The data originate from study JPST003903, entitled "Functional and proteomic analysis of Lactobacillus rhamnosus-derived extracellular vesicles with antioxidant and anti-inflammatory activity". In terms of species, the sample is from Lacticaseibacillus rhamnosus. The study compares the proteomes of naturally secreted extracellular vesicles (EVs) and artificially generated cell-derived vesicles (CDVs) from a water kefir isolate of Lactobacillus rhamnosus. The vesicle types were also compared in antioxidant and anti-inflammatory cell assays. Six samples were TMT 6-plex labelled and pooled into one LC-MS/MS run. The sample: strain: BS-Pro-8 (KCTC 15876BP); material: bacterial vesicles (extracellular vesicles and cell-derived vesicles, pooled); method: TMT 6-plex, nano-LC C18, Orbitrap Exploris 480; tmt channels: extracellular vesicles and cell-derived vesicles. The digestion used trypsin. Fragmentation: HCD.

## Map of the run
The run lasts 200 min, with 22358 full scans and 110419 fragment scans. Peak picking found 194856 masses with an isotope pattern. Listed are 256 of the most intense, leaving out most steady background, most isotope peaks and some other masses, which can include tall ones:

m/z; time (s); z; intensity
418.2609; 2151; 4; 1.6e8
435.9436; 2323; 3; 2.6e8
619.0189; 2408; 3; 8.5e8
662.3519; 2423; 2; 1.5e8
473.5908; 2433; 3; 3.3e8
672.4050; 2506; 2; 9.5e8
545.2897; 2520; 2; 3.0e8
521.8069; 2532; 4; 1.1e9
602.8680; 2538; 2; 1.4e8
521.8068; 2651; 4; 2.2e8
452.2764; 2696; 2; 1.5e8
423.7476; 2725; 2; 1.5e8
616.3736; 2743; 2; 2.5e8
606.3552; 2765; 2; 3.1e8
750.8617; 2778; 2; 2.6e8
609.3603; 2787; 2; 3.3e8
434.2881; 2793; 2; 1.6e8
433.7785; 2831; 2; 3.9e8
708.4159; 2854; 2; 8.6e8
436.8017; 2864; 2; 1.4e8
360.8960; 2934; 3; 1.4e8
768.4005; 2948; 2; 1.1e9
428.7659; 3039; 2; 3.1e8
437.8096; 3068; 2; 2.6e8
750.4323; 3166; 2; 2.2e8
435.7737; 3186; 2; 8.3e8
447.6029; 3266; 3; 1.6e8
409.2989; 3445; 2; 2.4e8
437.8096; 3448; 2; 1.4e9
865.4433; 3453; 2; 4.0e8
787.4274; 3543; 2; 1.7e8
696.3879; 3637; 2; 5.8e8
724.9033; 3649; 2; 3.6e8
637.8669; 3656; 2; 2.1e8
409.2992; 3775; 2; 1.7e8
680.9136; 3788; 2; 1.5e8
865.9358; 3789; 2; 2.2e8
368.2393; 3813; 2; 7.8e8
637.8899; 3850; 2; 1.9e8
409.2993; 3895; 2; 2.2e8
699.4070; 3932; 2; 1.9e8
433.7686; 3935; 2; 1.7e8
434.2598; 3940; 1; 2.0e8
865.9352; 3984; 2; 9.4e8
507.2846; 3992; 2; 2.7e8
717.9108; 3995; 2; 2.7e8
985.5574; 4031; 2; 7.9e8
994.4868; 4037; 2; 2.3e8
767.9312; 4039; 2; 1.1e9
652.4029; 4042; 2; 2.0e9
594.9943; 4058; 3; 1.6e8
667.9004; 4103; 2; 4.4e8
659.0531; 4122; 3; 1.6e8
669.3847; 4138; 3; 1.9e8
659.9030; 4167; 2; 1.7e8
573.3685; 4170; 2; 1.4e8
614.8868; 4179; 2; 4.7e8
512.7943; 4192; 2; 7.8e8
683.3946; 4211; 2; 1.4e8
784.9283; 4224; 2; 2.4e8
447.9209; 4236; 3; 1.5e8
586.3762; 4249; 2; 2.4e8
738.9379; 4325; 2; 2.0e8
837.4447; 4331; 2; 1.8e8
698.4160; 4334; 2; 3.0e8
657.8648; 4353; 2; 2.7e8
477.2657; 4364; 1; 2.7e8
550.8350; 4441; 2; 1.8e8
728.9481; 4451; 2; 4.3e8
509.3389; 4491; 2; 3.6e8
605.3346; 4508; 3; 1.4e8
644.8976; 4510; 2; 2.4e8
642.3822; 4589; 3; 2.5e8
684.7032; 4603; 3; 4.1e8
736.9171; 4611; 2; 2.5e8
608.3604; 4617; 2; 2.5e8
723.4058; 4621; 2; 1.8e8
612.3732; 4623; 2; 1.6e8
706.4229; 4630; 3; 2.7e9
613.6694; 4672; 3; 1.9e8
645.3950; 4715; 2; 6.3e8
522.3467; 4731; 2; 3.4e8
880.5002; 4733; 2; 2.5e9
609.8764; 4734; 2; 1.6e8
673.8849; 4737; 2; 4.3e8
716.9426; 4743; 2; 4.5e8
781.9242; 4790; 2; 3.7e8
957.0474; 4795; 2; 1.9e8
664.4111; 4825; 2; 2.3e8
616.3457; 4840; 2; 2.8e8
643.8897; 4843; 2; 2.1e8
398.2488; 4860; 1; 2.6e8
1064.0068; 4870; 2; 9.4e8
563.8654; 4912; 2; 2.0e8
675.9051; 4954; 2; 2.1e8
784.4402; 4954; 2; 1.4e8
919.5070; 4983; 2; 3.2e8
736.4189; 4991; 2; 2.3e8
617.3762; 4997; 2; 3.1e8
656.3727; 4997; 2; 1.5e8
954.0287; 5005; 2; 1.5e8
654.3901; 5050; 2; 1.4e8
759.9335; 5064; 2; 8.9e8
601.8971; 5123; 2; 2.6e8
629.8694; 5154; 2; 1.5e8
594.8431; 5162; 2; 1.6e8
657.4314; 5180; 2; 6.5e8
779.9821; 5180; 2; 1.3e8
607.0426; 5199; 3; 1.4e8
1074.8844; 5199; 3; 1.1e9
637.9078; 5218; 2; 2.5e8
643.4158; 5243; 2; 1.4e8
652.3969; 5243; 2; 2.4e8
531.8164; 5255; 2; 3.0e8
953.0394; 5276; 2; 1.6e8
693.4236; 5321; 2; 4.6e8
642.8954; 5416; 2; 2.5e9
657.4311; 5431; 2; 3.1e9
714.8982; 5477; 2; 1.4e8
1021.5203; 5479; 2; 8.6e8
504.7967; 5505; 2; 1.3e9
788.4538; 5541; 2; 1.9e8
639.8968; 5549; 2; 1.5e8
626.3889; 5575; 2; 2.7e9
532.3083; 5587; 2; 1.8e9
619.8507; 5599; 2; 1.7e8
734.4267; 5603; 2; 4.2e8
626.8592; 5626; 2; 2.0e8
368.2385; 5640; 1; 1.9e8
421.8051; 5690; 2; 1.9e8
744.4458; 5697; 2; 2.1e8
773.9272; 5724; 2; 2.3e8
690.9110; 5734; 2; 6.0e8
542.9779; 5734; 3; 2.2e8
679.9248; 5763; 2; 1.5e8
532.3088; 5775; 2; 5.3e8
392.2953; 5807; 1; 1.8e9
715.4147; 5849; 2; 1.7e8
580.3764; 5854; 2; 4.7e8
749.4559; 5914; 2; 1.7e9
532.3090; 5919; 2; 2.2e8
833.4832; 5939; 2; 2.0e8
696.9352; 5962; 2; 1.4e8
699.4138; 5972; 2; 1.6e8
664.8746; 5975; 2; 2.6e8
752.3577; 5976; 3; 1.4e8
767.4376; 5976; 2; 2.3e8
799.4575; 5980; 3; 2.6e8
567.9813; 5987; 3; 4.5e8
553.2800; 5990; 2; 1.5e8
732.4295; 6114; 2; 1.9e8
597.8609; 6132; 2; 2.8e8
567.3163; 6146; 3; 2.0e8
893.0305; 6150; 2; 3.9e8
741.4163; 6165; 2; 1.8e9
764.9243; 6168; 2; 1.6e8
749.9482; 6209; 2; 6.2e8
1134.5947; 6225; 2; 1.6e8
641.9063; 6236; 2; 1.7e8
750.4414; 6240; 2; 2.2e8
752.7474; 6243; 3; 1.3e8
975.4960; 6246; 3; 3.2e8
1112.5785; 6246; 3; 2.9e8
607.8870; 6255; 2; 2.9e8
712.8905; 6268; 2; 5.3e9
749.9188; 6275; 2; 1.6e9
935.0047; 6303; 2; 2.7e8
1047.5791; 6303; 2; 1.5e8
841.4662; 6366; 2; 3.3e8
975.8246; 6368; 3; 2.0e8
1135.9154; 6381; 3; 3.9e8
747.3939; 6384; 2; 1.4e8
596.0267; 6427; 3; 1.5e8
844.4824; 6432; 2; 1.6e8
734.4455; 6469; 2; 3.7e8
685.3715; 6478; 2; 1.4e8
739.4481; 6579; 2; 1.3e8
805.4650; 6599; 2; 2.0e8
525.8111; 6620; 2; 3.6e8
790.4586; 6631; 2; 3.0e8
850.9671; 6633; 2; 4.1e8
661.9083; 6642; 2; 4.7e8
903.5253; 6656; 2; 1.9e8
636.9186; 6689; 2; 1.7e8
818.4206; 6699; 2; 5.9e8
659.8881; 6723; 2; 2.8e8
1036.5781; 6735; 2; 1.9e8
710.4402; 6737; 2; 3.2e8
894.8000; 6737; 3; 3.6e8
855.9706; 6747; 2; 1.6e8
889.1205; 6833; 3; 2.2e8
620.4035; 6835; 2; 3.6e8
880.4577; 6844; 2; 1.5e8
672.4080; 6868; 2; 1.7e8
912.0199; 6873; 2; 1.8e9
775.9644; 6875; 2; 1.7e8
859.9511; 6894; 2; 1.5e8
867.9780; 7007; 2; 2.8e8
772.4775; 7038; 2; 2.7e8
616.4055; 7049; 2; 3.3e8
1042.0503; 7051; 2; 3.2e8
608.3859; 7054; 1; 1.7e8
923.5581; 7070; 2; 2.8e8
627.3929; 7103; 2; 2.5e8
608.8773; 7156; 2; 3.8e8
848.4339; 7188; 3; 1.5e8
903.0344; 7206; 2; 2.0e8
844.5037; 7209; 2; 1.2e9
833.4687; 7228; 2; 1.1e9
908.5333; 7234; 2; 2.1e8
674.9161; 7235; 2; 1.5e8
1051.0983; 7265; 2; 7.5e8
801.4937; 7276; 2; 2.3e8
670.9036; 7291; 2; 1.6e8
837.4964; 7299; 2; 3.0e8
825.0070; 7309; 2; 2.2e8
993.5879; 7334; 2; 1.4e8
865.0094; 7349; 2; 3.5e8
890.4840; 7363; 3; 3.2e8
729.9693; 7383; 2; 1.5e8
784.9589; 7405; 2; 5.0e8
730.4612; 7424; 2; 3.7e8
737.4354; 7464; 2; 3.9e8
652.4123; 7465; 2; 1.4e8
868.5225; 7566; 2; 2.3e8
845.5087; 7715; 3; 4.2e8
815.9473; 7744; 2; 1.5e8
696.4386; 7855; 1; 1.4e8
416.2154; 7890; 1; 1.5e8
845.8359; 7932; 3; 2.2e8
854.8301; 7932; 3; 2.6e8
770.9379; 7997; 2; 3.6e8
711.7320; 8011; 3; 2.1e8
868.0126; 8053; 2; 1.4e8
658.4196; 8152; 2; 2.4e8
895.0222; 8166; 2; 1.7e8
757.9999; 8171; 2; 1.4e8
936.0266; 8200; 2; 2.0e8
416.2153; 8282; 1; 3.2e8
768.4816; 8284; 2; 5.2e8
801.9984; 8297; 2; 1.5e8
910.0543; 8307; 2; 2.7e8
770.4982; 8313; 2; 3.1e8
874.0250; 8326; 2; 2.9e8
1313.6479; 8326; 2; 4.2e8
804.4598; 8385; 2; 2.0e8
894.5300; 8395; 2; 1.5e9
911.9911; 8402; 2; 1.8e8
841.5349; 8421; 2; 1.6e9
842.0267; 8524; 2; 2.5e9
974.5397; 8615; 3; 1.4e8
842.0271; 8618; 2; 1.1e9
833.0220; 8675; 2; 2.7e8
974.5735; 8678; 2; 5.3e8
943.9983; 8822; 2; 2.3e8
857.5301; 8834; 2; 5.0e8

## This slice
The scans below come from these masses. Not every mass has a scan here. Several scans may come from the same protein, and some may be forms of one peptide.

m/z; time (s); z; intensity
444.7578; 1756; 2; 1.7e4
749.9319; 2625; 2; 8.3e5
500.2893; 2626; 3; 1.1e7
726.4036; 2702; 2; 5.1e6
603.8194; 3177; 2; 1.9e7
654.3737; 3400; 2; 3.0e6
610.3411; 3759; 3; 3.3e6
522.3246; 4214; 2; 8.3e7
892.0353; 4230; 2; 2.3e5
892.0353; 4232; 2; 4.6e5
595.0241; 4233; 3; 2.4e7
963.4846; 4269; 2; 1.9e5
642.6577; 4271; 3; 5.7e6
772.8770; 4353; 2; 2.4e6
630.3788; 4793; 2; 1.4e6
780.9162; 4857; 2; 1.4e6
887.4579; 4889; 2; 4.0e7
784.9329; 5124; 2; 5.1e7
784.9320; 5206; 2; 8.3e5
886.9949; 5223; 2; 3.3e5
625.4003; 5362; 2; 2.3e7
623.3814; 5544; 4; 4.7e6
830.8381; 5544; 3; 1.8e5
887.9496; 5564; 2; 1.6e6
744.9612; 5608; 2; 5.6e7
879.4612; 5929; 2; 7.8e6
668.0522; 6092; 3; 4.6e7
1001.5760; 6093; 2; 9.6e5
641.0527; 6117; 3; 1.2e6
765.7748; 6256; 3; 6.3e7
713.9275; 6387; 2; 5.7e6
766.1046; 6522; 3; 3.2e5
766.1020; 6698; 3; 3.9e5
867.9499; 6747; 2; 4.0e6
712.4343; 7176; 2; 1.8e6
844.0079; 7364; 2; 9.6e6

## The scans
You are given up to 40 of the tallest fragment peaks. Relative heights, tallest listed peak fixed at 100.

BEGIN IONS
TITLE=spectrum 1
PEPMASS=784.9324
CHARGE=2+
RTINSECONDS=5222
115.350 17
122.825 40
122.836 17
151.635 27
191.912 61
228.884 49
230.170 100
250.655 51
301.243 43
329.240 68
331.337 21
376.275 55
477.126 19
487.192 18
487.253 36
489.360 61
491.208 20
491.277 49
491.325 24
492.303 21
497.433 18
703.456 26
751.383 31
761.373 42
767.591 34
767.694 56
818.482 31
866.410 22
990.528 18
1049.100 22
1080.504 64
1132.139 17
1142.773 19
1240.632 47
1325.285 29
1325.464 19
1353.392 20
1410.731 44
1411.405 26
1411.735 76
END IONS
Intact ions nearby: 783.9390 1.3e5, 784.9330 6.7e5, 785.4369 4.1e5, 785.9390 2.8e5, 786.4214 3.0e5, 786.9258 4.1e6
Ranked matches: {"[+229.1629]-VYSGDDVDIK[+229.1629]": "99%"}
From: Large ribosomal subunit protein uL2 (rplB, A0A2A5L381)
Peak assignments: 230.170 [cleaved tag] | 329.240 [b1] | 1080.504 [b8] | 489.360 [y2] | 376.275 [y1] | 1240.632 [y9] | 301.243 [a1] | 487.253 [y7-NH3²⁺] | 751.383 [b5] | 818.482 [y5] | 703.456 [y4] | 866.410 [b6] | 492.303 [b2] | 990.528 [y7]

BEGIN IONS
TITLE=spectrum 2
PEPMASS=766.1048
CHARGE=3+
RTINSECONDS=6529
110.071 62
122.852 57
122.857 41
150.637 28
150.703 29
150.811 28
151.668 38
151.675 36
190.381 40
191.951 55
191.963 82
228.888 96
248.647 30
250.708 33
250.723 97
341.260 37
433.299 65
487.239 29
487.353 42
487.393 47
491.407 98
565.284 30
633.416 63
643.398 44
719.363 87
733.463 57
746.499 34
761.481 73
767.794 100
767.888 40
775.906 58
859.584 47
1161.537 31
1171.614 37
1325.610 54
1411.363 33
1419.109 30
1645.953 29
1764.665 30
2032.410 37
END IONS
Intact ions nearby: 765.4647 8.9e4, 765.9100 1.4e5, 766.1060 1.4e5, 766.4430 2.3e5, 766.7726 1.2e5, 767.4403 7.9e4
Ranked matches: {"[+229.1629]-ATIGAVGN[+0.9840]EQHELISIGK[+229.1629]": "50%", "[+229.1629]-ATIGAVGNEQ[+0.9840]HELISIGK[+229.1629]": "35%", "something else": "15%"}
From: Large ribosomal subunit protein uL2 (rplB, A0A2A5L381)
Peak assignments for the leading candidate: 719.363 [b12²⁺] | 433.299 [y2] | 633.416 [y4] | 110.071 [immonium H] | 775.906 [b13²⁺] | 859.584 [y6] | 643.398 [b5] | 1171.614 [b10] | 746.499 [y5]

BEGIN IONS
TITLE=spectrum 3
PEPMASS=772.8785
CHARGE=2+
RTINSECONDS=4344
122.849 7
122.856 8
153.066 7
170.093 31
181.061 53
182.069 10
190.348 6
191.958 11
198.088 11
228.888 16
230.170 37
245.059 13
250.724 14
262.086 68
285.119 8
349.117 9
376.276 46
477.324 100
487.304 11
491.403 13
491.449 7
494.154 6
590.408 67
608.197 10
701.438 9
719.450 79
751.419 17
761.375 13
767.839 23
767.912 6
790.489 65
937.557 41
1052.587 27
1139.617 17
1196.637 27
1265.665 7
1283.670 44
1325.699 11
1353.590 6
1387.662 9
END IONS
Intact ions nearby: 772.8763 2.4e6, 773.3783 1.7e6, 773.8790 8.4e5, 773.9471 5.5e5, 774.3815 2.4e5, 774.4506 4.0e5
Ranked matches: {"NM[+15.9949]SGSDFAEITK[+229.1629]": "99%"}
From: Large ribosomal subunit protein uL2 (rplB, A0A2A5L381)
Peak assignments: 477.324 [y2] | 719.450 [y4] | 262.086 [b2] | 590.408 [y3] | 790.489 [y5] | 376.276 [y1] | 1283.670 [y10] | 937.557 [y6] | 230.170 [cleaved tag] | 1052.587 [y7] | 1196.637 [y9] | 1139.617 [y8] | 245.059 [b2-NH3] | 198.088 [b2-CH4SO] | 608.197 [b6] | 701.438 [y4-H2O] | 349.117 [b3] | 285.119 [b3-CH4SO] | 1265.665 [y10-H2O]

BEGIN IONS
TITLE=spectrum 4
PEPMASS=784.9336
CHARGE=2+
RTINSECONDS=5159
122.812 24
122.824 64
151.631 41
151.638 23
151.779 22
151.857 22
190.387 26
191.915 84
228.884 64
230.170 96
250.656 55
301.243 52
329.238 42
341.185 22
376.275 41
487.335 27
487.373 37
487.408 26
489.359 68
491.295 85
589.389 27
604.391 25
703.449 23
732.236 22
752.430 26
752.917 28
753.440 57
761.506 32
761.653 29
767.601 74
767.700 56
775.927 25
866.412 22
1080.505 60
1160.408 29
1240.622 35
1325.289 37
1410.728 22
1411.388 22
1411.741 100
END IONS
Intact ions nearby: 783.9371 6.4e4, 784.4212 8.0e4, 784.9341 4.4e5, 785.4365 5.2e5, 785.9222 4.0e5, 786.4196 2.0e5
Same precursor as scan 1. Shared peaks include scan 1's b1, b6, b8, y1, y2, y4 and y9.
Ranked matches: {"[+229.1629]-VYSGDDVDIK[+229.1629]": "99%"}
From: Large ribosomal subunit protein uL2 (rplB, A0A2A5L381)
Peak assignments: 230.170 [cleaved tag] | 489.359 [y2] | 1080.505 [b8] | 301.243 [a1] | 329.238 [b1] | 376.275 [y1] | 1240.622 [y9] | 604.391 [y3] | 775.927 [p-H2O²⁺] | 703.449 [y4] | 866.412 [b6]

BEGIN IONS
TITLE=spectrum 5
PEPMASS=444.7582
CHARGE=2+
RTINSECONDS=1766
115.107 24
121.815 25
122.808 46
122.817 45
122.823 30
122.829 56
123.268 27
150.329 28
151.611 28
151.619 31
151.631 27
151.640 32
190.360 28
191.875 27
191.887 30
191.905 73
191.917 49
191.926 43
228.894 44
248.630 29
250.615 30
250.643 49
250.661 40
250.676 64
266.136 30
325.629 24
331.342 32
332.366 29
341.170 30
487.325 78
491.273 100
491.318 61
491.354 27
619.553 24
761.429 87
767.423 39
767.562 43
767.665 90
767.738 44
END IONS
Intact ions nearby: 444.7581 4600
Ranked matches: unidentified

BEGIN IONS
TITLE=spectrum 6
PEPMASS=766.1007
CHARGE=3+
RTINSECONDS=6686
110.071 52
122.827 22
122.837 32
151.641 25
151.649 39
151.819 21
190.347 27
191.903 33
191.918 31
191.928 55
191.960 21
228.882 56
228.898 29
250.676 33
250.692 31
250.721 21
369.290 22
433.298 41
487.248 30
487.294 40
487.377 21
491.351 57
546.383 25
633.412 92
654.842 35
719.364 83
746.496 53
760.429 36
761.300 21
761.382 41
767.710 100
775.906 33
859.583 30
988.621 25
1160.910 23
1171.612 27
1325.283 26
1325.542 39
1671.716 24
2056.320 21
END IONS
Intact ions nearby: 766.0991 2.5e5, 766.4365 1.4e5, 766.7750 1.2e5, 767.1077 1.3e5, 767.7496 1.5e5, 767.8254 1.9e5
Ranked matches: {"[+229.1629]-ATIGAVGN[+0.9840]EQHELISIGK[+229.1629]": "50%", "[+229.1629]-ATIGAVGNEQ[+0.9840]HELISIGK[+229.1629]": "30%", "something else": "20%"}
From: Large ribosomal subunit protein uL2 (rplB, A0A2A5L381), if the peptide is right
Peak assignments for the leading candidate: 633.412 [y4] | 719.364 [b12²⁺] | 746.496 [y5] | 110.071 [immonium H] | 433.298 [y2] | 760.429 [p-NH3³⁺] | 654.842 [b11²⁺] | 775.906 [b13²⁺] | 859.583 [y6] | 1171.612 [b10] | 546.383 [y3] | 988.621 [y7]

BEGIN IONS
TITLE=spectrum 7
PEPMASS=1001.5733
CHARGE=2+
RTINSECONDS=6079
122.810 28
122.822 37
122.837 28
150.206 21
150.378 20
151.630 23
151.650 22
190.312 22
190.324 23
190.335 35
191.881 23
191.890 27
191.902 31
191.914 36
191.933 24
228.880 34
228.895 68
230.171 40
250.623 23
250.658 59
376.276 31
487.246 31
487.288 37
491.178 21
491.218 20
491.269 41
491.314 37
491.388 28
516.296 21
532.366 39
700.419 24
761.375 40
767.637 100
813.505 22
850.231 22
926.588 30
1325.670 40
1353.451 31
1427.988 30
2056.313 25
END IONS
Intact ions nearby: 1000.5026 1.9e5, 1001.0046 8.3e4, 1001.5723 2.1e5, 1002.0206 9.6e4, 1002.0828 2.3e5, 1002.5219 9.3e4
Ranked matches: {"[+229.1629]-TANIALLHYEDGVK[+229.1629]": "90%"}
From: Large ribosomal subunit protein uL2 (rplB, A0A2A5L381)
Peak assignments: 230.171 [cleaved tag] | 532.366 [y3] | 376.276 [y1] | 926.588 [b7] | 700.419 [b5] | 813.505 [b6] | 516.296 [b3]

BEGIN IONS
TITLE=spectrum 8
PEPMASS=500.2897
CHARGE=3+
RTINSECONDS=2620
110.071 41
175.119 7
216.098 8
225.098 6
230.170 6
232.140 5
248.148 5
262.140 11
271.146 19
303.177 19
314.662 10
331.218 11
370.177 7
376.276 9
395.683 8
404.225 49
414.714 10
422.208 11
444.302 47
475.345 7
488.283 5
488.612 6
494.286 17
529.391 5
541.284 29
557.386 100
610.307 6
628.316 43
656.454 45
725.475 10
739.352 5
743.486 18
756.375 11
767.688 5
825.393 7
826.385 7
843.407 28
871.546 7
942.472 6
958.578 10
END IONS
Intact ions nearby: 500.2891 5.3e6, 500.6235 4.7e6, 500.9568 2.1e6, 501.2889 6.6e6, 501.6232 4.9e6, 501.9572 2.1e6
Ranked matches: {"[+229.1629]-TLLVSQSHTAGR": "99%"}
From: Large ribosomal subunit protein uL2 (rplB, A0A2A5L381)
Peak assignments: 557.386 [b3] | 404.225 [y4] | 444.302 [b2] | 656.454 [b4] | 628.316 [y6] | 110.071 [immonium H] | 541.284 [y5] | 843.407 [y8] | 303.177 [y3] | 271.146 [y5²⁺] | 743.486 [b5] | 494.286 [p-H2O³⁺] | 422.208 [y8²⁺] | 262.140 [y5-H2O²⁺] | 756.375 [y7] | 331.218 [b1] | 314.662 [y6²⁺] | 958.578 [b7] | 725.475 [b5-H2O] | 216.098 [int(SQ)] | 175.119 [y1] | 826.385 [y8-NH3] | 871.546 [b6] | 370.177 [y7-NH3²⁺] | 825.393 [y8-H2O] | 942.472 [y9] | 225.098 [int(SH)] | 610.307 [y6-H2O] | 230.170 [cleaved tag] | 529.391 [a3] | 232.140 [y2] | 739.352 [y7-NH3]

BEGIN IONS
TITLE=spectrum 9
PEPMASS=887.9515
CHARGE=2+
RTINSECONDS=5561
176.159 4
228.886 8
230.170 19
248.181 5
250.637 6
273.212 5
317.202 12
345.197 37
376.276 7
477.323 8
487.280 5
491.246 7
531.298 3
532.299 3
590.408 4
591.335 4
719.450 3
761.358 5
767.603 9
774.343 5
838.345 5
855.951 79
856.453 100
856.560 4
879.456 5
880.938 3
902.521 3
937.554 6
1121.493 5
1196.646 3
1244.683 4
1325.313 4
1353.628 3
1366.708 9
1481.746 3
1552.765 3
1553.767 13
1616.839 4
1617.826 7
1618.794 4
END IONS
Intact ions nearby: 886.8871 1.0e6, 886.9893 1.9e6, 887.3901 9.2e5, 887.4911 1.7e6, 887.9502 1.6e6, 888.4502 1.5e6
Against scan 3, this peptide measures about 230.15 Da heavier. The peaks in common include scan 3's y1, y2, y3, y4, y6 and y9. Moved by the same mass: that scan's b6 to 838.345.
Ranked matches: {"[+229.1629]-N[+0.9840]M[+15.9949]SGSDFAEITK[+229.1629]": "98%"}
From: Large ribosomal subunit protein uL2 (rplB, A0A2A5L381)
Peak assignments: 856.453 [p-CH4SO²⁺ M+1] | 855.951 [p-CH4SO²⁺] | 345.197 [b1] | 230.170 [cleaved tag] | 317.202 [a1] | 1366.708 [y11-CH4SO] | 477.323 [y2] | 376.276 [y1] | 937.554 [y6] | 838.345 [b6] | 774.343 [b6-CH4SO] | 1121.493 [b9-CH4SO] | 590.408 [y3] | 1196.646 [y9] | 719.450 [y4]

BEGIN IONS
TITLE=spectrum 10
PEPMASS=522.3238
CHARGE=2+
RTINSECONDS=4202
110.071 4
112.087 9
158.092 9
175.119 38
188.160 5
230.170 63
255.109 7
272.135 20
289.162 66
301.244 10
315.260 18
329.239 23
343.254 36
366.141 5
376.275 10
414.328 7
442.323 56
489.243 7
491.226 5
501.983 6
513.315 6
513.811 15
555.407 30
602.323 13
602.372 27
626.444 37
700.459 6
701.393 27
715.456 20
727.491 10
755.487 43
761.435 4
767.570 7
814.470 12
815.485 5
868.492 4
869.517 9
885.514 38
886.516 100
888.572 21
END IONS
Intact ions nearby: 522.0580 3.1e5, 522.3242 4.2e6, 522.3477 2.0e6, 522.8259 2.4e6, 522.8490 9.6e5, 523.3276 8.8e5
Ranked matches: {"[+229.1629]-LVLAENR": "99%"}
From: Large ribosomal subunit protein uL2 (rplB, A0A2A5L381)
Peak assignments: 289.162 [y2] | 230.170 [cleaved tag] | 442.323 [b2] | 755.487 [b5] | 175.119 [y1] | 626.444 [b4] | 343.254 [b1] | 555.407 [b3] | 701.393 [y6] | 272.135 [y2-NH3] | 315.260 [a1] | 513.811 [p-NH3²⁺] | 602.323 [y5] | 727.491 [a5] | 112.087 [immonium R-NH3] | 158.092 [y1-NH3] | 414.328 [a2] | 489.243 [y4] | 513.315 [p-H2O²⁺]

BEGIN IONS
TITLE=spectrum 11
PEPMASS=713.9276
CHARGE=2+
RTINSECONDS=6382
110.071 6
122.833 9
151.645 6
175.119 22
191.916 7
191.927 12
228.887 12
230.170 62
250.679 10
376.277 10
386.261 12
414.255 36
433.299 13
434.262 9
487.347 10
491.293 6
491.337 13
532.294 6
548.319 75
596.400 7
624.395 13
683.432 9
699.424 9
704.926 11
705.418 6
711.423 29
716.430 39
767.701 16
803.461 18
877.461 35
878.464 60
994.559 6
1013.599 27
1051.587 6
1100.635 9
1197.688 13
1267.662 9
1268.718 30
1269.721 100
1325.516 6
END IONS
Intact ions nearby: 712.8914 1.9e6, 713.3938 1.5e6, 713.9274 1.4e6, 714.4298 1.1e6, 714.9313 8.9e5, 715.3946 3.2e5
Ranked matches: {"[+229.1629]-PSPLSPWGK[+229.1629]": "99%"}
From: Large ribosomal subunit protein uL2 (rplB, A0A2A5L381)
Peak assignments: 230.170 [cleaved tag] | 716.430 [y4] | 414.255 [b2] | 711.423 [b5] | 1013.599 [y7] | 803.461 [y5] | 433.299 [y2] | 624.395 [b4] | 386.261 [a2] | 704.926 [p-H2O²⁺] | 376.277 [y1] | 683.432 [a5] | 1100.635 [y8] | 596.400 [a4] | 705.418 [p-NH3²⁺] | 994.559 [b7] | 1051.587 [b8]

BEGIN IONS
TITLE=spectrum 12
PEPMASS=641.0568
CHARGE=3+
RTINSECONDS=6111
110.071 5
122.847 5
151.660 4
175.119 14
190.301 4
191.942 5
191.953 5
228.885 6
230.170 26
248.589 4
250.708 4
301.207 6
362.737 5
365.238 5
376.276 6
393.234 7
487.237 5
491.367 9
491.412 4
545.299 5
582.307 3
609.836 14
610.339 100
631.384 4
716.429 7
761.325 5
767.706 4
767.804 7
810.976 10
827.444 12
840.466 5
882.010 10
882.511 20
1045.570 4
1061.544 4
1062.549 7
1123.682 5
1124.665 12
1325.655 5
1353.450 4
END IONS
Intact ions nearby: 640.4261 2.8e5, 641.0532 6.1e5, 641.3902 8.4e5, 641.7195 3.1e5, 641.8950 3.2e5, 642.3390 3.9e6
Ranked matches: {"[+229.1629]-APIGRPSPLSPWGK[+229.1629]": "90%"}
From: Large ribosomal subunit protein uL2 (rplB, A0A2A5L381)
Peak assignments: 230.170 [cleaved tag] | 810.976 [y13²⁺] | 716.429 [y4] | 376.276 [y1] | 301.207 [b1] | 362.737 [b5²⁺]

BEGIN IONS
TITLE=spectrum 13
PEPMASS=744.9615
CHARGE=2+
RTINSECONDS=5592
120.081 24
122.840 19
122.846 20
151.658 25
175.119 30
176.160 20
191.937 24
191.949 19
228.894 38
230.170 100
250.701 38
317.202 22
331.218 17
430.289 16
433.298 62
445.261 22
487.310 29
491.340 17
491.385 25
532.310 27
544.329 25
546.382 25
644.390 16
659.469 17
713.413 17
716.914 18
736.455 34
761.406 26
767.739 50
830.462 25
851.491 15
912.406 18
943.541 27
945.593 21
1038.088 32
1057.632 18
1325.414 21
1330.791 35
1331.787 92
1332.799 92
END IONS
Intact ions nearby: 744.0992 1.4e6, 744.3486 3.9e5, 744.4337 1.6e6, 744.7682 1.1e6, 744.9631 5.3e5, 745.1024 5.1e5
Ranked matches: {"[+229.1629]-SAGVSAQLLGK[+229.1629]": "99%"}
From: Large ribosomal subunit protein uL2 (rplB, A0A2A5L381)
Peak assignments: 230.170 [cleaved tag] | 433.298 [y2] | 736.455 [p-NH3²⁺] | 943.541 [b8] | 544.329 [b4] | 546.382 [y3] | 830.462 [b7] | 317.202 [b1] | 445.261 [b3] | 945.593 [y7] | 659.469 [y4]

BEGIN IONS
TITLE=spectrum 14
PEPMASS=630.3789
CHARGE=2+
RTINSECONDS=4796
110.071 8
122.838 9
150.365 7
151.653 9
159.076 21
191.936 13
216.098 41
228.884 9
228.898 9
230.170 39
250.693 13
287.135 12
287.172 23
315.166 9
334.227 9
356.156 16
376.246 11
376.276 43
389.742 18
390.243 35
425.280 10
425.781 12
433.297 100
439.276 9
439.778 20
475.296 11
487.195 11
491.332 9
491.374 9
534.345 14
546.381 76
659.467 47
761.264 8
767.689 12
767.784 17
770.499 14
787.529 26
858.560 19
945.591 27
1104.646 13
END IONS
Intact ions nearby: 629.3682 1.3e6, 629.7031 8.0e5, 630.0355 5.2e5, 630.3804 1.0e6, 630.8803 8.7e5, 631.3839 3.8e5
Against scan 13, this peptide measures about 229.17 Da lighter. The peaks in common include scan 13's y2, y3, y4 and y7. Shifted by that mass: that scan's b3 to 216.098, b4 to 315.166.
Ranked matches: {"SAGVSAQLLGK[+229.1629]": "99%"}
From: Large ribosomal subunit protein uL2 (rplB, A0A2A5L381)
Peak assignments: 433.297 [y2] | 546.381 [y3] | 659.467 [y4] | 376.276 [y1] | 216.098 [b3] | 230.170 [cleaved tag] | 945.591 [y7] | 787.529 [y5] | 287.172 [a4] | 159.076 [b2] | 858.560 [y6] | 770.499 [y5-NH3] | 287.135 [int(SAQ)] | 315.166 [b4]

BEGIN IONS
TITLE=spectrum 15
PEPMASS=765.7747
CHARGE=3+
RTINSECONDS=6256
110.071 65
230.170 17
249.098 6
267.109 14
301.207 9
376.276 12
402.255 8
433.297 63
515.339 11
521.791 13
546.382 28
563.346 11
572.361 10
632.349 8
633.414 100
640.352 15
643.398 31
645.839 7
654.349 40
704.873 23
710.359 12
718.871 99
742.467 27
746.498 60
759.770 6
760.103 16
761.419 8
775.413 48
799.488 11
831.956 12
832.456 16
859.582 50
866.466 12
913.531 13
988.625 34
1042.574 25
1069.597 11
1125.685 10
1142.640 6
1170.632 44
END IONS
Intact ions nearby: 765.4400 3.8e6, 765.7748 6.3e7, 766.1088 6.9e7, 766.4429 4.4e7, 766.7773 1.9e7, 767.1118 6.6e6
Ranked matches: {"[+229.1629]-ATIGAVGNEQHELISIGK[+229.1629]": "99%"}
From: Large ribosomal subunit protein uL2 (rplB, A0A2A5L381)
Peak assignments: 633.414 [y4] | 718.871 [b12²⁺] | 110.071 [immonium H] | 433.297 [y2] | 746.498 [y5] | 859.582 [y6] | 775.413 [b13²⁺] | 1170.632 [b10] | 654.349 [b11²⁺] | 988.625 [y7] | 643.398 [b5] | 546.382 [y3] | 742.467 [b6] | 1042.574 [b9] | 230.170 [cleaved tag] | 832.456 [b14²⁺ M+1] | 760.103 [p-NH3³⁺] | 267.109 [int(HE)] | 913.531 [b8] | 376.276 [y1] | 831.956 [b14²⁺] | 710.359 [b12-NH3²⁺] | 866.466 [b15-H2O²⁺] | 515.339 [b3] | 563.346 [y8²⁺] | 799.488 [b7] | 1125.685 [y8] | 572.361 [b4] | 301.207 [b1] | 402.255 [b2] | 645.839 [b11-NH3²⁺] | 249.098 [int(HE-H2O)] | 759.770 [p-H2O³⁺] | 1142.640 [a10]

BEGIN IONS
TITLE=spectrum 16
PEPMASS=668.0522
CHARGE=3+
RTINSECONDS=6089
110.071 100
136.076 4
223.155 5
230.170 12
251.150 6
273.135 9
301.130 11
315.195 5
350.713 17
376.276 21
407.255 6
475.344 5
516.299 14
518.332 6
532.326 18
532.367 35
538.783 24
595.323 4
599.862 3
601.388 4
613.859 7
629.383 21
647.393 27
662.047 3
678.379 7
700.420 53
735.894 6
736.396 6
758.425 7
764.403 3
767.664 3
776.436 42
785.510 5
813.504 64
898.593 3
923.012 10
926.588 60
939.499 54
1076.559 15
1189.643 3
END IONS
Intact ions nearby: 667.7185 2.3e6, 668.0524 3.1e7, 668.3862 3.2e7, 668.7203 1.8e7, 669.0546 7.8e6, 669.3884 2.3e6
Same neutral mass as scan 7, in a different charge state and at about the same time. Shared peaks include that scan's b3, b5, b6, b7, y1 and y3.
Ranked matches: {"[+229.1629]-TANIALLHYEDGVK[+229.1629]": "99%"}
From: Large ribosomal subunit protein uL2 (rplB, A0A2A5L381)
Peak assignments: 110.071 [immonium H] | 813.504 [b6] | 926.588 [b7] | 939.499 [y6] | 700.420 [b5] | 776.436 [y5] | 532.367 [y3] | 647.393 [y4] | 538.783 [y7²⁺] | 629.383 [b4] | 376.276 [y1] | 532.326 [b8²⁺] | 1076.559 [y7] | 516.299 [b3] | 230.170 [cleaved tag] | 301.130 [int(HY)] | 273.135 [int(HY-CO)] | 678.379 [b10²⁺] | 613.859 [b9²⁺] | 758.425 [y5-H2O] | 251.150 [int(LH)] | 736.396 [b11²⁺ M+1] | 735.894 [b11²⁺] | 315.195 [y4-H2O²⁺] | 475.344 [y2] | 223.155 [int(LH-CO)] | 785.510 [a6] | 601.388 [a4] | 136.076 [immonium Y] | 595.323 [y8²⁺] | 898.593 [a7] | 662.047 [p-H2O³⁺] | 1189.643 [y8] | 764.403 [b12²⁺]

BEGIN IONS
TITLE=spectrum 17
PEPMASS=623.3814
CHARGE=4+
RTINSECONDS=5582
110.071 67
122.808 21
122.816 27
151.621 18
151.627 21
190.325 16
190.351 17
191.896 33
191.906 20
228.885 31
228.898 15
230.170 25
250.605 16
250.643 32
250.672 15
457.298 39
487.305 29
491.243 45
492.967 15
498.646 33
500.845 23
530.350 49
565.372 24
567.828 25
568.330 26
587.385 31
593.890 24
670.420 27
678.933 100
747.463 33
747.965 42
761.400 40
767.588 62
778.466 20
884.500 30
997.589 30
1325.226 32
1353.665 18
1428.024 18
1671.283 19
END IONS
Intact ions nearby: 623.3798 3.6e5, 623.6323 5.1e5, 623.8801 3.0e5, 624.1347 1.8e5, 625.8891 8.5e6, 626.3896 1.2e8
Ranked matches: {"[+229.1629]-NIPAGTTIHNIELK[+229.1629]PGK[+229.1629]": "90%"}
From: Large ribosomal subunit protein uL2 (rplB, A0A2A5L381)
Peak assignments: 678.933 [y8²⁺] | 110.071 [immonium H] | 530.350 [y3] | 747.965 [y9²⁺ M+1] | 457.298 [b2] | 498.646 [y9³⁺] | 747.463 [y9²⁺] | 884.500 [b7] | 997.589 [b8] | 670.420 [y8-NH3²⁺] | 568.330 [b9²⁺ M+1] | 567.828 [b9²⁺] | 230.170 [cleaved tag] | 565.372 [y6²⁺] | 500.845 [y5²⁺]

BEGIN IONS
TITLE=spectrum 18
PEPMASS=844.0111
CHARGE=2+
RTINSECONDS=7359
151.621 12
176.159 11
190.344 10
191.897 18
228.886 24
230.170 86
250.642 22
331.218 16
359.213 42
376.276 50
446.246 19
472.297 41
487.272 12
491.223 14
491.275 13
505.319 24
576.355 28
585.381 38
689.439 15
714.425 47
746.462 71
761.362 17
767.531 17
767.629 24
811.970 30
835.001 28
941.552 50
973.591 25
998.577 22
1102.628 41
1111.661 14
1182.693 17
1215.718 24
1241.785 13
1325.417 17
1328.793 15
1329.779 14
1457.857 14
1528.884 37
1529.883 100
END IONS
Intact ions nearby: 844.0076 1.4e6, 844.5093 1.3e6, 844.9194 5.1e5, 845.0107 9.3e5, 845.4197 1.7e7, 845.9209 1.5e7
Ranked matches: {"[+229.1629]-ELLEQVGLAEK[+229.1629]": "99%"}
From: Amino acid ABC transporter ATP-binding protein (glnQ, A0A0D6U531)
Peak assignments: 230.170 [cleaved tag] | 746.462 [y5] | 376.276 [y1] | 941.552 [b6] | 714.425 [b4] | 359.213 [b1] | 1102.628 [y8] | 472.297 [b2] | 585.381 [b3] | 576.355 [y3] | 835.001 [p-H2O²⁺] | 973.591 [y7] | 505.319 [y2] | 1215.718 [y9] | 998.577 [b7] | 1182.693 [b9] | 331.218 [a1] | 689.439 [y4] | 1328.793 [y10] | 1111.661 [b8]

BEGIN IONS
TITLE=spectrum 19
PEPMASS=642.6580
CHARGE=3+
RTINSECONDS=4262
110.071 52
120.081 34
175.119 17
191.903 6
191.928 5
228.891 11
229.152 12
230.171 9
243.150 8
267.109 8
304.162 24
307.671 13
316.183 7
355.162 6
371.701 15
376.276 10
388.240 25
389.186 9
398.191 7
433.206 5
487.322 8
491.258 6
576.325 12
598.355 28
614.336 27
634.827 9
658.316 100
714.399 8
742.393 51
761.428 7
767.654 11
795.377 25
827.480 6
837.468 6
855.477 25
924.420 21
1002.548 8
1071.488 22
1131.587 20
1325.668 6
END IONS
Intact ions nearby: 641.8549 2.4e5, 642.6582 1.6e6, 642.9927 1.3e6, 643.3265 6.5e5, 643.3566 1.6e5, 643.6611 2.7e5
Ranked matches: {"[+229.1629]-GTPEQLFEHPQEER": "99%"}
From: Amino acid ABC transporter ATP-binding protein (glnQ, A0A0D6U531)
Peak assignments: 658.316 [y5] | 110.071 [immonium H] | 742.393 [b5] | 120.081 [immonium F] | 614.336 [b4] | 855.477 [b6] | 795.377 [y6] | 388.240 [b2] | 304.162 [y2] | 1071.488 [y8] | 924.420 [y7] | 1131.587 [b8] | 175.119 [y1] | 389.186 [y6-H2O²⁺] | 634.827 [b9²⁺] | 230.171 [cleaved tag] | 1002.548 [b7] | 714.399 [a5] | 267.109 [int(EH)] | 398.191 [y6²⁺] | 355.162 [int(PEQ)] | 827.480 [a6] | 837.468 [b6-H2O] | 433.206 [y3]

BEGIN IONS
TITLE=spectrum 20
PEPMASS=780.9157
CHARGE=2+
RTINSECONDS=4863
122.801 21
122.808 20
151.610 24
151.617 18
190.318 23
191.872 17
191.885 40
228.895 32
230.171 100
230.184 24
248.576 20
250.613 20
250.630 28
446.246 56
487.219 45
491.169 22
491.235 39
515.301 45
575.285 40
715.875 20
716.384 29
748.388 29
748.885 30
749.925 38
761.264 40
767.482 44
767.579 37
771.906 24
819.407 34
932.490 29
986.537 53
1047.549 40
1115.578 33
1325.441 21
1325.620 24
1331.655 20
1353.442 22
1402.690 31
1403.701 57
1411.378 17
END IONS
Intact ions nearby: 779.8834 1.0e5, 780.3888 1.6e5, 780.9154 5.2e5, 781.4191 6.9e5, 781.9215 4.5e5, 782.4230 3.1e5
Ranked matches: {"[+229.1629]-TDEPFLGPQATR": "90%"}
From: 7,8-dihydro-8-oxoguanine triphosphatase (BWR10_12655, A0AAX0JZD6)
Peak assignments: 230.171 [cleaved tag] | 446.246 [b2] | 986.537 [y9] | 575.285 [b3] | 819.407 [b5] | 1115.578 [y10] | 932.490 [b6] | 771.906 [p-H2O²⁺]

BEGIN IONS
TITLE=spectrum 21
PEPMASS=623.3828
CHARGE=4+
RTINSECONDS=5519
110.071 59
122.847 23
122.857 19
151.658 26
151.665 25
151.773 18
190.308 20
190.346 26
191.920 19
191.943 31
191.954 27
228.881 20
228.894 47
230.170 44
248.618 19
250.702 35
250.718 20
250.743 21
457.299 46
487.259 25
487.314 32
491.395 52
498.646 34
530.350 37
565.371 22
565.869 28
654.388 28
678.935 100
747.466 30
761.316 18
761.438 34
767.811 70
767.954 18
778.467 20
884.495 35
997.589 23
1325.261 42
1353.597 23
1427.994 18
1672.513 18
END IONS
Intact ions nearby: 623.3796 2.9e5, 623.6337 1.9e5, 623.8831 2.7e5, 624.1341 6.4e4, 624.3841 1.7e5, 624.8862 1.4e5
The same precursor as scan 17. Recurring here: that scan's b2, b8, y3, y6²⁺, y8²⁺, y9²⁺ and y9³⁺.
Ranked matches: {"[+229.1629]-NIPAGTTIHNIELK[+229.1629]PGK[+229.1629]": "90%"}
From: Large ribosomal subunit protein uL2 (rplB, A0A2A5L381)
Peak assignments: 678.935 [y8²⁺] | 110.071 [immonium H] | 457.299 [b2] | 230.170 [cleaved tag] | 530.350 [y3] | 498.646 [y9³⁺] | 747.466 [y9²⁺] | 565.869 [y6²⁺ M+1] | 654.388 [b14³⁺] | 997.589 [b8] | 565.371 [y6²⁺]

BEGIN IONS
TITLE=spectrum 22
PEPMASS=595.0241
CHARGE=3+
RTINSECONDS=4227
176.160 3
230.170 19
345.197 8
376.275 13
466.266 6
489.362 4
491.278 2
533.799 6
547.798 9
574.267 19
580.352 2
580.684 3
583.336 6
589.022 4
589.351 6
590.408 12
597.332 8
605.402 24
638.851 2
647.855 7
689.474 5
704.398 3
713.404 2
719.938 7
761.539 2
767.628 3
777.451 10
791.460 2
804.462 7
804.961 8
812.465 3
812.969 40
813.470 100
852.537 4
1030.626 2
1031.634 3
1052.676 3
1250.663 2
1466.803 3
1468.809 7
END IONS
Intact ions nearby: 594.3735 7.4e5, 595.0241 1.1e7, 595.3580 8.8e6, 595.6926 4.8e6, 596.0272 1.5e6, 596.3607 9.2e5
Ranked matches: {"[+229.1629]-DNDK[+229.1629]YVTIK[+229.1629]": "99%"}
From: Large ribosomal subunit protein uL2 (rplB, A0A2A5L381)
Peak assignments: 605.402 [y6²⁺] | 230.170 [cleaved tag] | 574.267 [b3] | 376.275 [y1] | 590.408 [y3] | 547.798 [b5²⁺] | 597.332 [b6²⁺] | 345.197 [b1] | 719.938 [y8²⁺] | 647.855 [b7²⁺] | 589.351 [p-NH3³⁺] | 466.266 [b4²⁺] | 689.474 [y4] | 589.022 [p-H2O³⁺] | 489.362 [y2] | 852.537 [y5] | 704.398 [b8²⁺] | 638.851 [b7-H2O²⁺]

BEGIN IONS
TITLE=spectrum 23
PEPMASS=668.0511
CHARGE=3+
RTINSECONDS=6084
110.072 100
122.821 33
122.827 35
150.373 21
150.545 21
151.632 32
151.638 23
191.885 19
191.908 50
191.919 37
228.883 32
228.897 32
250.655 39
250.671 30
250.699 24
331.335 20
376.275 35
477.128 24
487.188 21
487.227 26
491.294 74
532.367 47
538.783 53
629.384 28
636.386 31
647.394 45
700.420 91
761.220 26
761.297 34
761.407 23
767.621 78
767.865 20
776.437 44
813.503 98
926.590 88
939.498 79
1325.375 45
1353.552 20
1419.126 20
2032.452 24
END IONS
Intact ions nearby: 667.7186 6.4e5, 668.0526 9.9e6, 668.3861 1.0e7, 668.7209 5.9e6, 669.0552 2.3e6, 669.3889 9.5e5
The same neutral mass as scan 7, at another charge and at about the same time. The peaks in common include scan 7's b5, b6, b7, y1 and y3.
Ranked matches: {"[+229.1629]-TANIALLHYEDGVK[+229.1629]": "99%"}
From: Large ribosomal subunit protein uL2 (rplB, A0A2A5L381)
Peak assignments: 110.072 [immonium H] | 813.503 [b6] | 700.420 [b5] | 926.590 [b7] | 939.498 [y6] | 538.783 [y7²⁺] | 532.367 [y3] | 647.394 [y4] | 776.437 [y5] | 376.275 [y1] | 629.384 [b4]

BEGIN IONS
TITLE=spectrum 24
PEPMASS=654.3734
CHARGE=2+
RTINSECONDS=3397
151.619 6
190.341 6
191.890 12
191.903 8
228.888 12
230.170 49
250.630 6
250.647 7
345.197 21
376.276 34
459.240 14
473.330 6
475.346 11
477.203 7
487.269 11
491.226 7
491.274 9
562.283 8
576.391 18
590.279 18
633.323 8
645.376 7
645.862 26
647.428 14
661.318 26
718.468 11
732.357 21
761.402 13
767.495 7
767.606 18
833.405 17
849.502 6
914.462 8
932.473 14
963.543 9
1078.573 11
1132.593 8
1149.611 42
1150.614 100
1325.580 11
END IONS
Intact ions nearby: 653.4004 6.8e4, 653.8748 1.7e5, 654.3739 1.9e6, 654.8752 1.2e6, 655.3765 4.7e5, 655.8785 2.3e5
Ranked matches: {"[+229.1629]-DNMAATVK[+229.1629]": "99%"}
From: Large ribosomal subunit protein uL2 (rplB, A0A2A5L381)
Peak assignments: 230.170 [cleaved tag] | 376.276 [y1] | 645.862 [p-NH3²⁺] | 661.318 [b4] | 345.197 [b1] | 732.357 [b5] | 590.279 [b3] | 576.391 [y3] | 833.405 [b6] | 459.240 [b2] | 647.428 [y4] | 932.473 [b7] | 718.468 [y5] | 475.346 [y2] | 963.543 [y7] | 914.462 [b7-H2O] | 633.323 [a4] | 562.283 [a3] | 645.376 [p-H2O²⁺] | 849.502 [y6]

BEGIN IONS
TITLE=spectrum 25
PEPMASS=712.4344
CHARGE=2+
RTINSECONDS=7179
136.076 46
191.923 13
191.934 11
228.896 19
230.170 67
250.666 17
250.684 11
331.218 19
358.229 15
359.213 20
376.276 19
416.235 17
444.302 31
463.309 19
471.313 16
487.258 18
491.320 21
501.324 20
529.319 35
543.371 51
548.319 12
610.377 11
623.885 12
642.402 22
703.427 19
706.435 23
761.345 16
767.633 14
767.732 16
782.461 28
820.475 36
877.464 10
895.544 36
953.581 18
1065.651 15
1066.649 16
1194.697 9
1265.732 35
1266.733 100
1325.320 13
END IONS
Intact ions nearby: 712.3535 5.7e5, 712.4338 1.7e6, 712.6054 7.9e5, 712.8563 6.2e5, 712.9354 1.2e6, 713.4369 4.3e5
Ranked matches: {"[+229.1629]-EGILATFSK[+229.1629]": "99%"}
From: 7,8-dihydro-8-oxoguanine triphosphatase (BWR10_12655, A0AAX0JZD6)
Peak assignments: 230.170 [cleaved tag] | 895.544 [y6] | 529.319 [b3] | 782.461 [y5] | 642.402 [b4] | 359.213 [b1] | 501.324 [a3] | 331.218 [a1] | 463.309 [y2] | 703.427 [p-H2O²⁺] | 376.276 [y1] | 416.235 [b2] | 1066.649 [y8 M+1] | 1065.651 [y8] | 610.377 [y3]

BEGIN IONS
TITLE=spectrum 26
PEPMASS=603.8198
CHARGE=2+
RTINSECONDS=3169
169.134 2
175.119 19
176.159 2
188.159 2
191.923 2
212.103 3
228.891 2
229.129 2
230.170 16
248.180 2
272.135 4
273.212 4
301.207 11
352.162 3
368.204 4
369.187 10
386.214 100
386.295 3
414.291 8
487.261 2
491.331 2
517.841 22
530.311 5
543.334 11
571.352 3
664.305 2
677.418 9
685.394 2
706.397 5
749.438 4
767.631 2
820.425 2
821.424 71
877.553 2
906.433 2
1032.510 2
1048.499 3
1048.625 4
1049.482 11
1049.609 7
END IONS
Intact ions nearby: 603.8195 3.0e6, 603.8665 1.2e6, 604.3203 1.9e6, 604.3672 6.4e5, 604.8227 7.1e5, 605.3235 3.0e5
Ranked matches: {"[+229.1629]-AIEYDPNR": "99%"}
From: Large ribosomal subunit protein uL2 (rplB, A0A2A5L381)
Peak assignments: 386.214 [y3] | 821.424 [b5] | 175.119 [y1] | 230.170 [cleaved tag] | 543.334 [b3] | 301.207 [b1] | 369.187 [y3-NH3] | 414.291 [b2] | 706.397 [b4] | 273.212 [a1] | 272.135 [y2-NH3] | 368.204 [y3-H2O] | 212.103 [int(PN)] | 386.295 [a2] | 906.433 [y7] | 1032.510 [b7] | 664.305 [y5]

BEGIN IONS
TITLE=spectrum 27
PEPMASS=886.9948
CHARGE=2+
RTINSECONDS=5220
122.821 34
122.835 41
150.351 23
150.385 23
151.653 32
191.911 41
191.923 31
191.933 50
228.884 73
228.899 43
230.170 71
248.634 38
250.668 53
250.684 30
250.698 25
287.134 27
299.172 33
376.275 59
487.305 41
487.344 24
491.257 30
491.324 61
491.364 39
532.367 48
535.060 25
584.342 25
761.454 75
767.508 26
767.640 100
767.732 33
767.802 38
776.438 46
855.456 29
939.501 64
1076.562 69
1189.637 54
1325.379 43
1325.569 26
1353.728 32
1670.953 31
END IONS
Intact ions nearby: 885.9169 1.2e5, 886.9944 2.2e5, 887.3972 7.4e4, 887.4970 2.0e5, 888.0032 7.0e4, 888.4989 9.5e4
Against scan 23, this peptide measures about 229.16 Da lighter. The peaks in common include scan 23's y1, y3, y5 and y6. Shifted by that mass: that scan's b6 to 584.342.
Ranked matches: {"TANIALLHYEDGVK[+229.1629]": "99%"}
From: Large ribosomal subunit protein uL2 (rplB, A0A2A5L381)
Peak assignments: 230.170 [cleaved tag] | 1076.562 [y7] | 939.501 [y6] | 376.275 [y1] | 1189.637 [y8] | 532.367 [y3] | 776.438 [y5] | 299.172 [int(ANI)] | 287.134 [b3] | 584.342 [b6]

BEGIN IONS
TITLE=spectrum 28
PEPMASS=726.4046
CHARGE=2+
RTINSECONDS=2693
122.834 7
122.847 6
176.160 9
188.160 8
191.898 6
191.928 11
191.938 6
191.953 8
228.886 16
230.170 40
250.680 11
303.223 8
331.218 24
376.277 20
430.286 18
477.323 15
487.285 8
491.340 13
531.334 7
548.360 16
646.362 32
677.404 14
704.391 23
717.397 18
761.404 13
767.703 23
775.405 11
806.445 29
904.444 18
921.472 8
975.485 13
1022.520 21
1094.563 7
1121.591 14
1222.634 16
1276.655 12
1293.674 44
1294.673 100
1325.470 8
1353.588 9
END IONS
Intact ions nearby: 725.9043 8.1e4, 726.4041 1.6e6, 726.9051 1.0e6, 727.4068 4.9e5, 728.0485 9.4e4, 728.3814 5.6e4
Ranked matches: {"[+229.1629]-TVTDEEATK[+229.1629]": "99%"}
From: Amino acid ABC transporter ATP-binding protein (glnQ, A0A0D6U531)
Peak assignments: 230.170 [cleaved tag] | 646.362 [b4] | 806.445 [y5] | 331.218 [b1] | 1022.520 [y7] | 376.277 [y1] | 717.397 [p-H2O²⁺] | 430.286 [b2] | 904.444 [b6] | 548.360 [y3] | 477.323 [y2] | 1121.591 [y8] | 677.404 [y4] | 975.485 [b7] | 775.405 [b5] | 303.223 [a1] | 921.472 [y6] | 531.334 [b3]

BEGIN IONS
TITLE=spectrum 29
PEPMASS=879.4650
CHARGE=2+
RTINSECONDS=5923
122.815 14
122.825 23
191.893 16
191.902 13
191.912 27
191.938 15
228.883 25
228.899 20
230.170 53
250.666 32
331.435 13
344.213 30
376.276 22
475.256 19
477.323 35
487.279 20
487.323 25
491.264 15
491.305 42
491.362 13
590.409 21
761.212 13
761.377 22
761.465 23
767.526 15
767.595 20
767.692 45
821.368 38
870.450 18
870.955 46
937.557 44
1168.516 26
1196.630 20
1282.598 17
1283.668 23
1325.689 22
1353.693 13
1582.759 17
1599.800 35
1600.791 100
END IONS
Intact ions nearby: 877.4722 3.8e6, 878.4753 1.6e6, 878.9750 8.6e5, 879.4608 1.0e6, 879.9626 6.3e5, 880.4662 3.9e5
Compared with scan 3, the neutral mass is about 213.17 Da heavier. Recurring here: scan 3's y1, y2, y3, y6, y9 and y10. Shifted by that mass: that scan's b2 to 475.256, b6 to 821.368.
Ranked matches: {"[+229.1629]-NMSGSDFAEITK[+229.1629]": "99%"}
From: Large ribosomal subunit protein uL2 (rplB, A0A2A5L381)
Peak assignments: 230.170 [cleaved tag] | 870.955 [p-NH3²⁺] | 937.557 [y6] | 821.368 [b6] | 477.323 [y2] | 344.213 [b1] | 1168.516 [b9] | 1283.668 [y10] | 376.276 [y1] | 590.409 [y3] | 1196.630 [y9] | 475.256 [b2] | 870.450 [p-H2O²⁺]

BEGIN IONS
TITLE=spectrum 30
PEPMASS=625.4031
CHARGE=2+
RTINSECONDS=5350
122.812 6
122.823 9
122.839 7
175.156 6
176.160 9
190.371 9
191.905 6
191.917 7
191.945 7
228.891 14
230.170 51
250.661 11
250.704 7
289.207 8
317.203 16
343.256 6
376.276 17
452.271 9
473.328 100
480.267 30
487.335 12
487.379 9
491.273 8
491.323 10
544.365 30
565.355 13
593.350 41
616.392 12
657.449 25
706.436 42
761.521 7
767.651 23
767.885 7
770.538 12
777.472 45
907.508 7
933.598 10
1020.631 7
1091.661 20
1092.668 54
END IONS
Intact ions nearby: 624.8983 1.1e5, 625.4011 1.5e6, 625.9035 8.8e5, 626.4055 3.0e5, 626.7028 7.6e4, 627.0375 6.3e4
Ranked matches: {"[+229.1629]-SYILAPK[+229.1629]": "99%"}
From: Large ribosomal subunit protein uL2 (rplB, A0A2A5L381)
Peak assignments: 473.328 [y2] | 230.170 [cleaved tag] | 777.472 [b5] | 706.436 [b4] | 593.350 [b3] | 480.267 [b2] | 544.365 [y3] | 657.449 [y4] | 376.276 [y1] | 317.203 [b1] | 565.355 [a3] | 770.538 [y5] | 616.392 [p-H2O²⁺] | 933.598 [y6] | 452.271 [a2] | 289.207 [a1]

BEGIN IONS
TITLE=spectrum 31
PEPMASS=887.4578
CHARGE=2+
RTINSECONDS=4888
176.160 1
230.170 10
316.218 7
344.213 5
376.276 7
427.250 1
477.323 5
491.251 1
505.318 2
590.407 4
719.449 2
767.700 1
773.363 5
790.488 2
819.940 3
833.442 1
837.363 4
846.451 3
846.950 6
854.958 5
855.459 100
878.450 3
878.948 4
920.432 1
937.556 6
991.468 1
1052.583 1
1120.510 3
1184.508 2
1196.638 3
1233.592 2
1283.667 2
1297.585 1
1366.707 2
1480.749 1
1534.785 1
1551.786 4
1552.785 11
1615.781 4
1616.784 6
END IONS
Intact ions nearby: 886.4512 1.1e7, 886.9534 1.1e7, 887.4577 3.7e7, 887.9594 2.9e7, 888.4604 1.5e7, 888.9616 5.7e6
Against scan 3, this peptide measures about 229.16 Da heavier. Shared peaks include that scan's y2, y3, y4, y5, y6, y7, y9 and y10. Shifted by that mass: scan 3's b2 to 491.251, b6 to 837.363.
Ranked matches: {"[+229.1629]-NM[+15.9949]SGSDFAEITK[+229.1629]": "99%"}
From: Large ribosomal subunit protein uL2 (rplB, A0A2A5L381)
Peak assignments: 855.459 [p-CH4SO²⁺] | 230.170 [cleaved tag] | 376.276 [y1] | 316.218 [a1] | 937.556 [y6] | 344.213 [b1] | 477.323 [y2] | 773.363 [b6-CH4SO] | 590.407 [y3] | 878.948 [p-NH3²⁺] | 837.363 [b6] | 1120.510 [b9-CH4SO] | 878.450 [p-H2O²⁺] | 1196.638 [y9] | 719.449 [y4] | 1233.592 [b10-CH4SO] | 1283.667 [y10] | 790.488 [y5] | 1184.508 [b9] | 1366.707 [y11-CH4SO] | 1052.583 [y7] | 991.468 [b8-CH4SO] | 1297.585 [b10] | 427.250 [b2-CH4SO] | 491.251 [b2] | 920.432 [b7-CH4SO]

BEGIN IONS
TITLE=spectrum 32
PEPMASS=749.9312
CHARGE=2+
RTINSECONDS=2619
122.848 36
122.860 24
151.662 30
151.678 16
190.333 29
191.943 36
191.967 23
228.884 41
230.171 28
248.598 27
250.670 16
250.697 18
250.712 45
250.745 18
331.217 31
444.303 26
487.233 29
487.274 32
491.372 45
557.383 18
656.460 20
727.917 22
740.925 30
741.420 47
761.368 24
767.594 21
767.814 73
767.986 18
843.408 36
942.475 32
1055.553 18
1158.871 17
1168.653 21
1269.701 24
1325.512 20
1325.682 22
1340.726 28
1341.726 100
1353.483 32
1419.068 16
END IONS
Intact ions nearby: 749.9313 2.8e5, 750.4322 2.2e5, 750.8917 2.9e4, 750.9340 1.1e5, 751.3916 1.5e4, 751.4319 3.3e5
Same neutral mass as scan 8, in a different charge state and at about the same time. Recurring here: scan 8's b1, b2, b3, b4, y8 and y9.
Ranked matches: {"[+229.1629]-TLLVSQSHTAGR": "90%"}
From: Large ribosomal subunit protein uL2 (rplB, A0A2A5L381)
Peak assignments: 741.420 [p-NH3²⁺] | 843.408 [y8] | 942.475 [y9] | 331.217 [b1] | 740.925 [p-H2O²⁺] | 230.171 [cleaved tag] | 444.303 [b2] | 1168.653 [y11] | 656.460 [b4] | 1055.553 [y10] | 557.383 [b3]

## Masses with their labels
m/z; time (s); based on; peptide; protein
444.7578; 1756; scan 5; no label; -
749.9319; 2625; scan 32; [+229.1629]-TLLVSQSHTAGR; rplB
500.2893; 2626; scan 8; [+229.1629]-TLLVSQSHTAGR; rplB
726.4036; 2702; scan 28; [+229.1629]-TVTDEEATK[+229.1629]; glnQ
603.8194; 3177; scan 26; [+229.1629]-AIEYDPNR; rplB
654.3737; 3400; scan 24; [+229.1629]-DNMAATVK[+229.1629]; rplB
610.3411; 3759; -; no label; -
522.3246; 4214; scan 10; [+229.1629]-LVLAENR; rplB
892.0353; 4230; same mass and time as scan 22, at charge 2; [+229.1629]-DNDK[+229.1629]YVTIK[+229.1629]; rplB
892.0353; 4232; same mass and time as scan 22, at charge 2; [+229.1629]-DNDK[+229.1629]YVTIK[+229.1629]; rplB
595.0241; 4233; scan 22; [+229.1629]-DNDK[+229.1629]YVTIK[+229.1629]; rplB
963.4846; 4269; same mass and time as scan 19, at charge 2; [+229.1629]-GTPEQLFEHPQEER; glnQ
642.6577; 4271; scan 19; [+229.1629]-GTPEQLFEHPQEER; glnQ
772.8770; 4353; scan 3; NM[+15.9949]SGSDFAEITK[+229.1629]; rplB
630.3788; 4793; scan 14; SAGVSAQLLGK[+229.1629]; rplB
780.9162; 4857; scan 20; [+229.1629]-TDEPFLGPQATR; 7,8-dihydro-8-oxoguanine triphosphatase (A0AAX0JZD6)
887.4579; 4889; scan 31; [+229.1629]-NM[+15.9949]SGSDFAEITK[+229.1629]; rplB
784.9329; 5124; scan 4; [+229.1629]-VYSGDDVDIK[+229.1629]; rplB
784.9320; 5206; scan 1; [+229.1629]-VYSGDDVDIK[+229.1629]; rplB
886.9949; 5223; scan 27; TANIALLHYEDGVK[+229.1629]; rplB
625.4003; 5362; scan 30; [+229.1629]-SYILAPK[+229.1629]; rplB
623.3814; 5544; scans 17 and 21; [+229.1629]-NIPAGTTIHNIELK[+229.1629]PGK[+229.1629]; rplB
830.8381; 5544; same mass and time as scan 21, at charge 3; [+229.1629]-NIPAGTTIHNIELK[+229.1629]PGK[+229.1629]; rplB
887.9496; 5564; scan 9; [+229.1629]-N[+0.9840]M[+15.9949]SGSDFAEITK[+229.1629]; rplB
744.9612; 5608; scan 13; [+229.1629]-SAGVSAQLLGK[+229.1629]; rplB
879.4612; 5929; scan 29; [+229.1629]-NMSGSDFAEITK[+229.1629]; rplB
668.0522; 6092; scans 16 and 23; [+229.1629]-TANIALLHYEDGVK[+229.1629]; rplB
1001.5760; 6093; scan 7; [+229.1629]-TANIALLHYEDGVK[+229.1629]; rplB
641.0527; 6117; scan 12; [+229.1629]-APIGRPSPLSPWGK[+229.1629]; rplB
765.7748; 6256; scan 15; [+229.1629]-ATIGAVGNEQHELISIGK[+229.1629]; rplB
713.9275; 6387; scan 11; [+229.1629]-PSPLSPWGK[+229.1629]; rplB
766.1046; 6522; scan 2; [+229.1629]-ATIGAVGN[+0.9840]EQHELISIGK[+229.1629] (site uncertain); rplB
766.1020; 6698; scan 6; [+229.1629]-ATIGAVGN[+0.9840]EQHELISIGK[+229.1629] (uncertain); rplB, if the peptide is right
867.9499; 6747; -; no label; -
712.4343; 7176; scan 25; [+229.1629]-EGILATFSK[+229.1629]; 7,8-dihydro-8-oxoguanine triphosphatase (A0AAX0JZD6)
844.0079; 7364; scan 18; [+229.1629]-ELLEQVGLAEK[+229.1629]; glnQ

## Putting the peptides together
- Scans 1, 2, 3, 4, 7, 8, 9, 10, 11, 12, 13, 14, 15, 16, 17, 21, 22, 23, 24, 26, 27, 29, 30, 31 and 32: 14 peptides of Large ribosomal subunit protein uL2 (rplB, A0A2A5L381). These scans cover residues 15-26, 32-43, 72-108, 116-125, 134-150, 157-176, 184-208 and 240-253 of its 278 residues. Scan 6 may belong here too.
- Scans 18, 19 and 28: 3 peptides of Amino acid ABC transporter ATP-binding protein (glnQ, A0A0D6U531). These scans cover residues 113-121, 125-135 and 224-237 of its 248 residues.
- Scans 20 and 25: 2 peptides of 7,8-dihydro-8-oxoguanine triphosphatase (BWR10_12655, A0AAX0JZD6). These scans cover residues 89-109 of its 159 residues.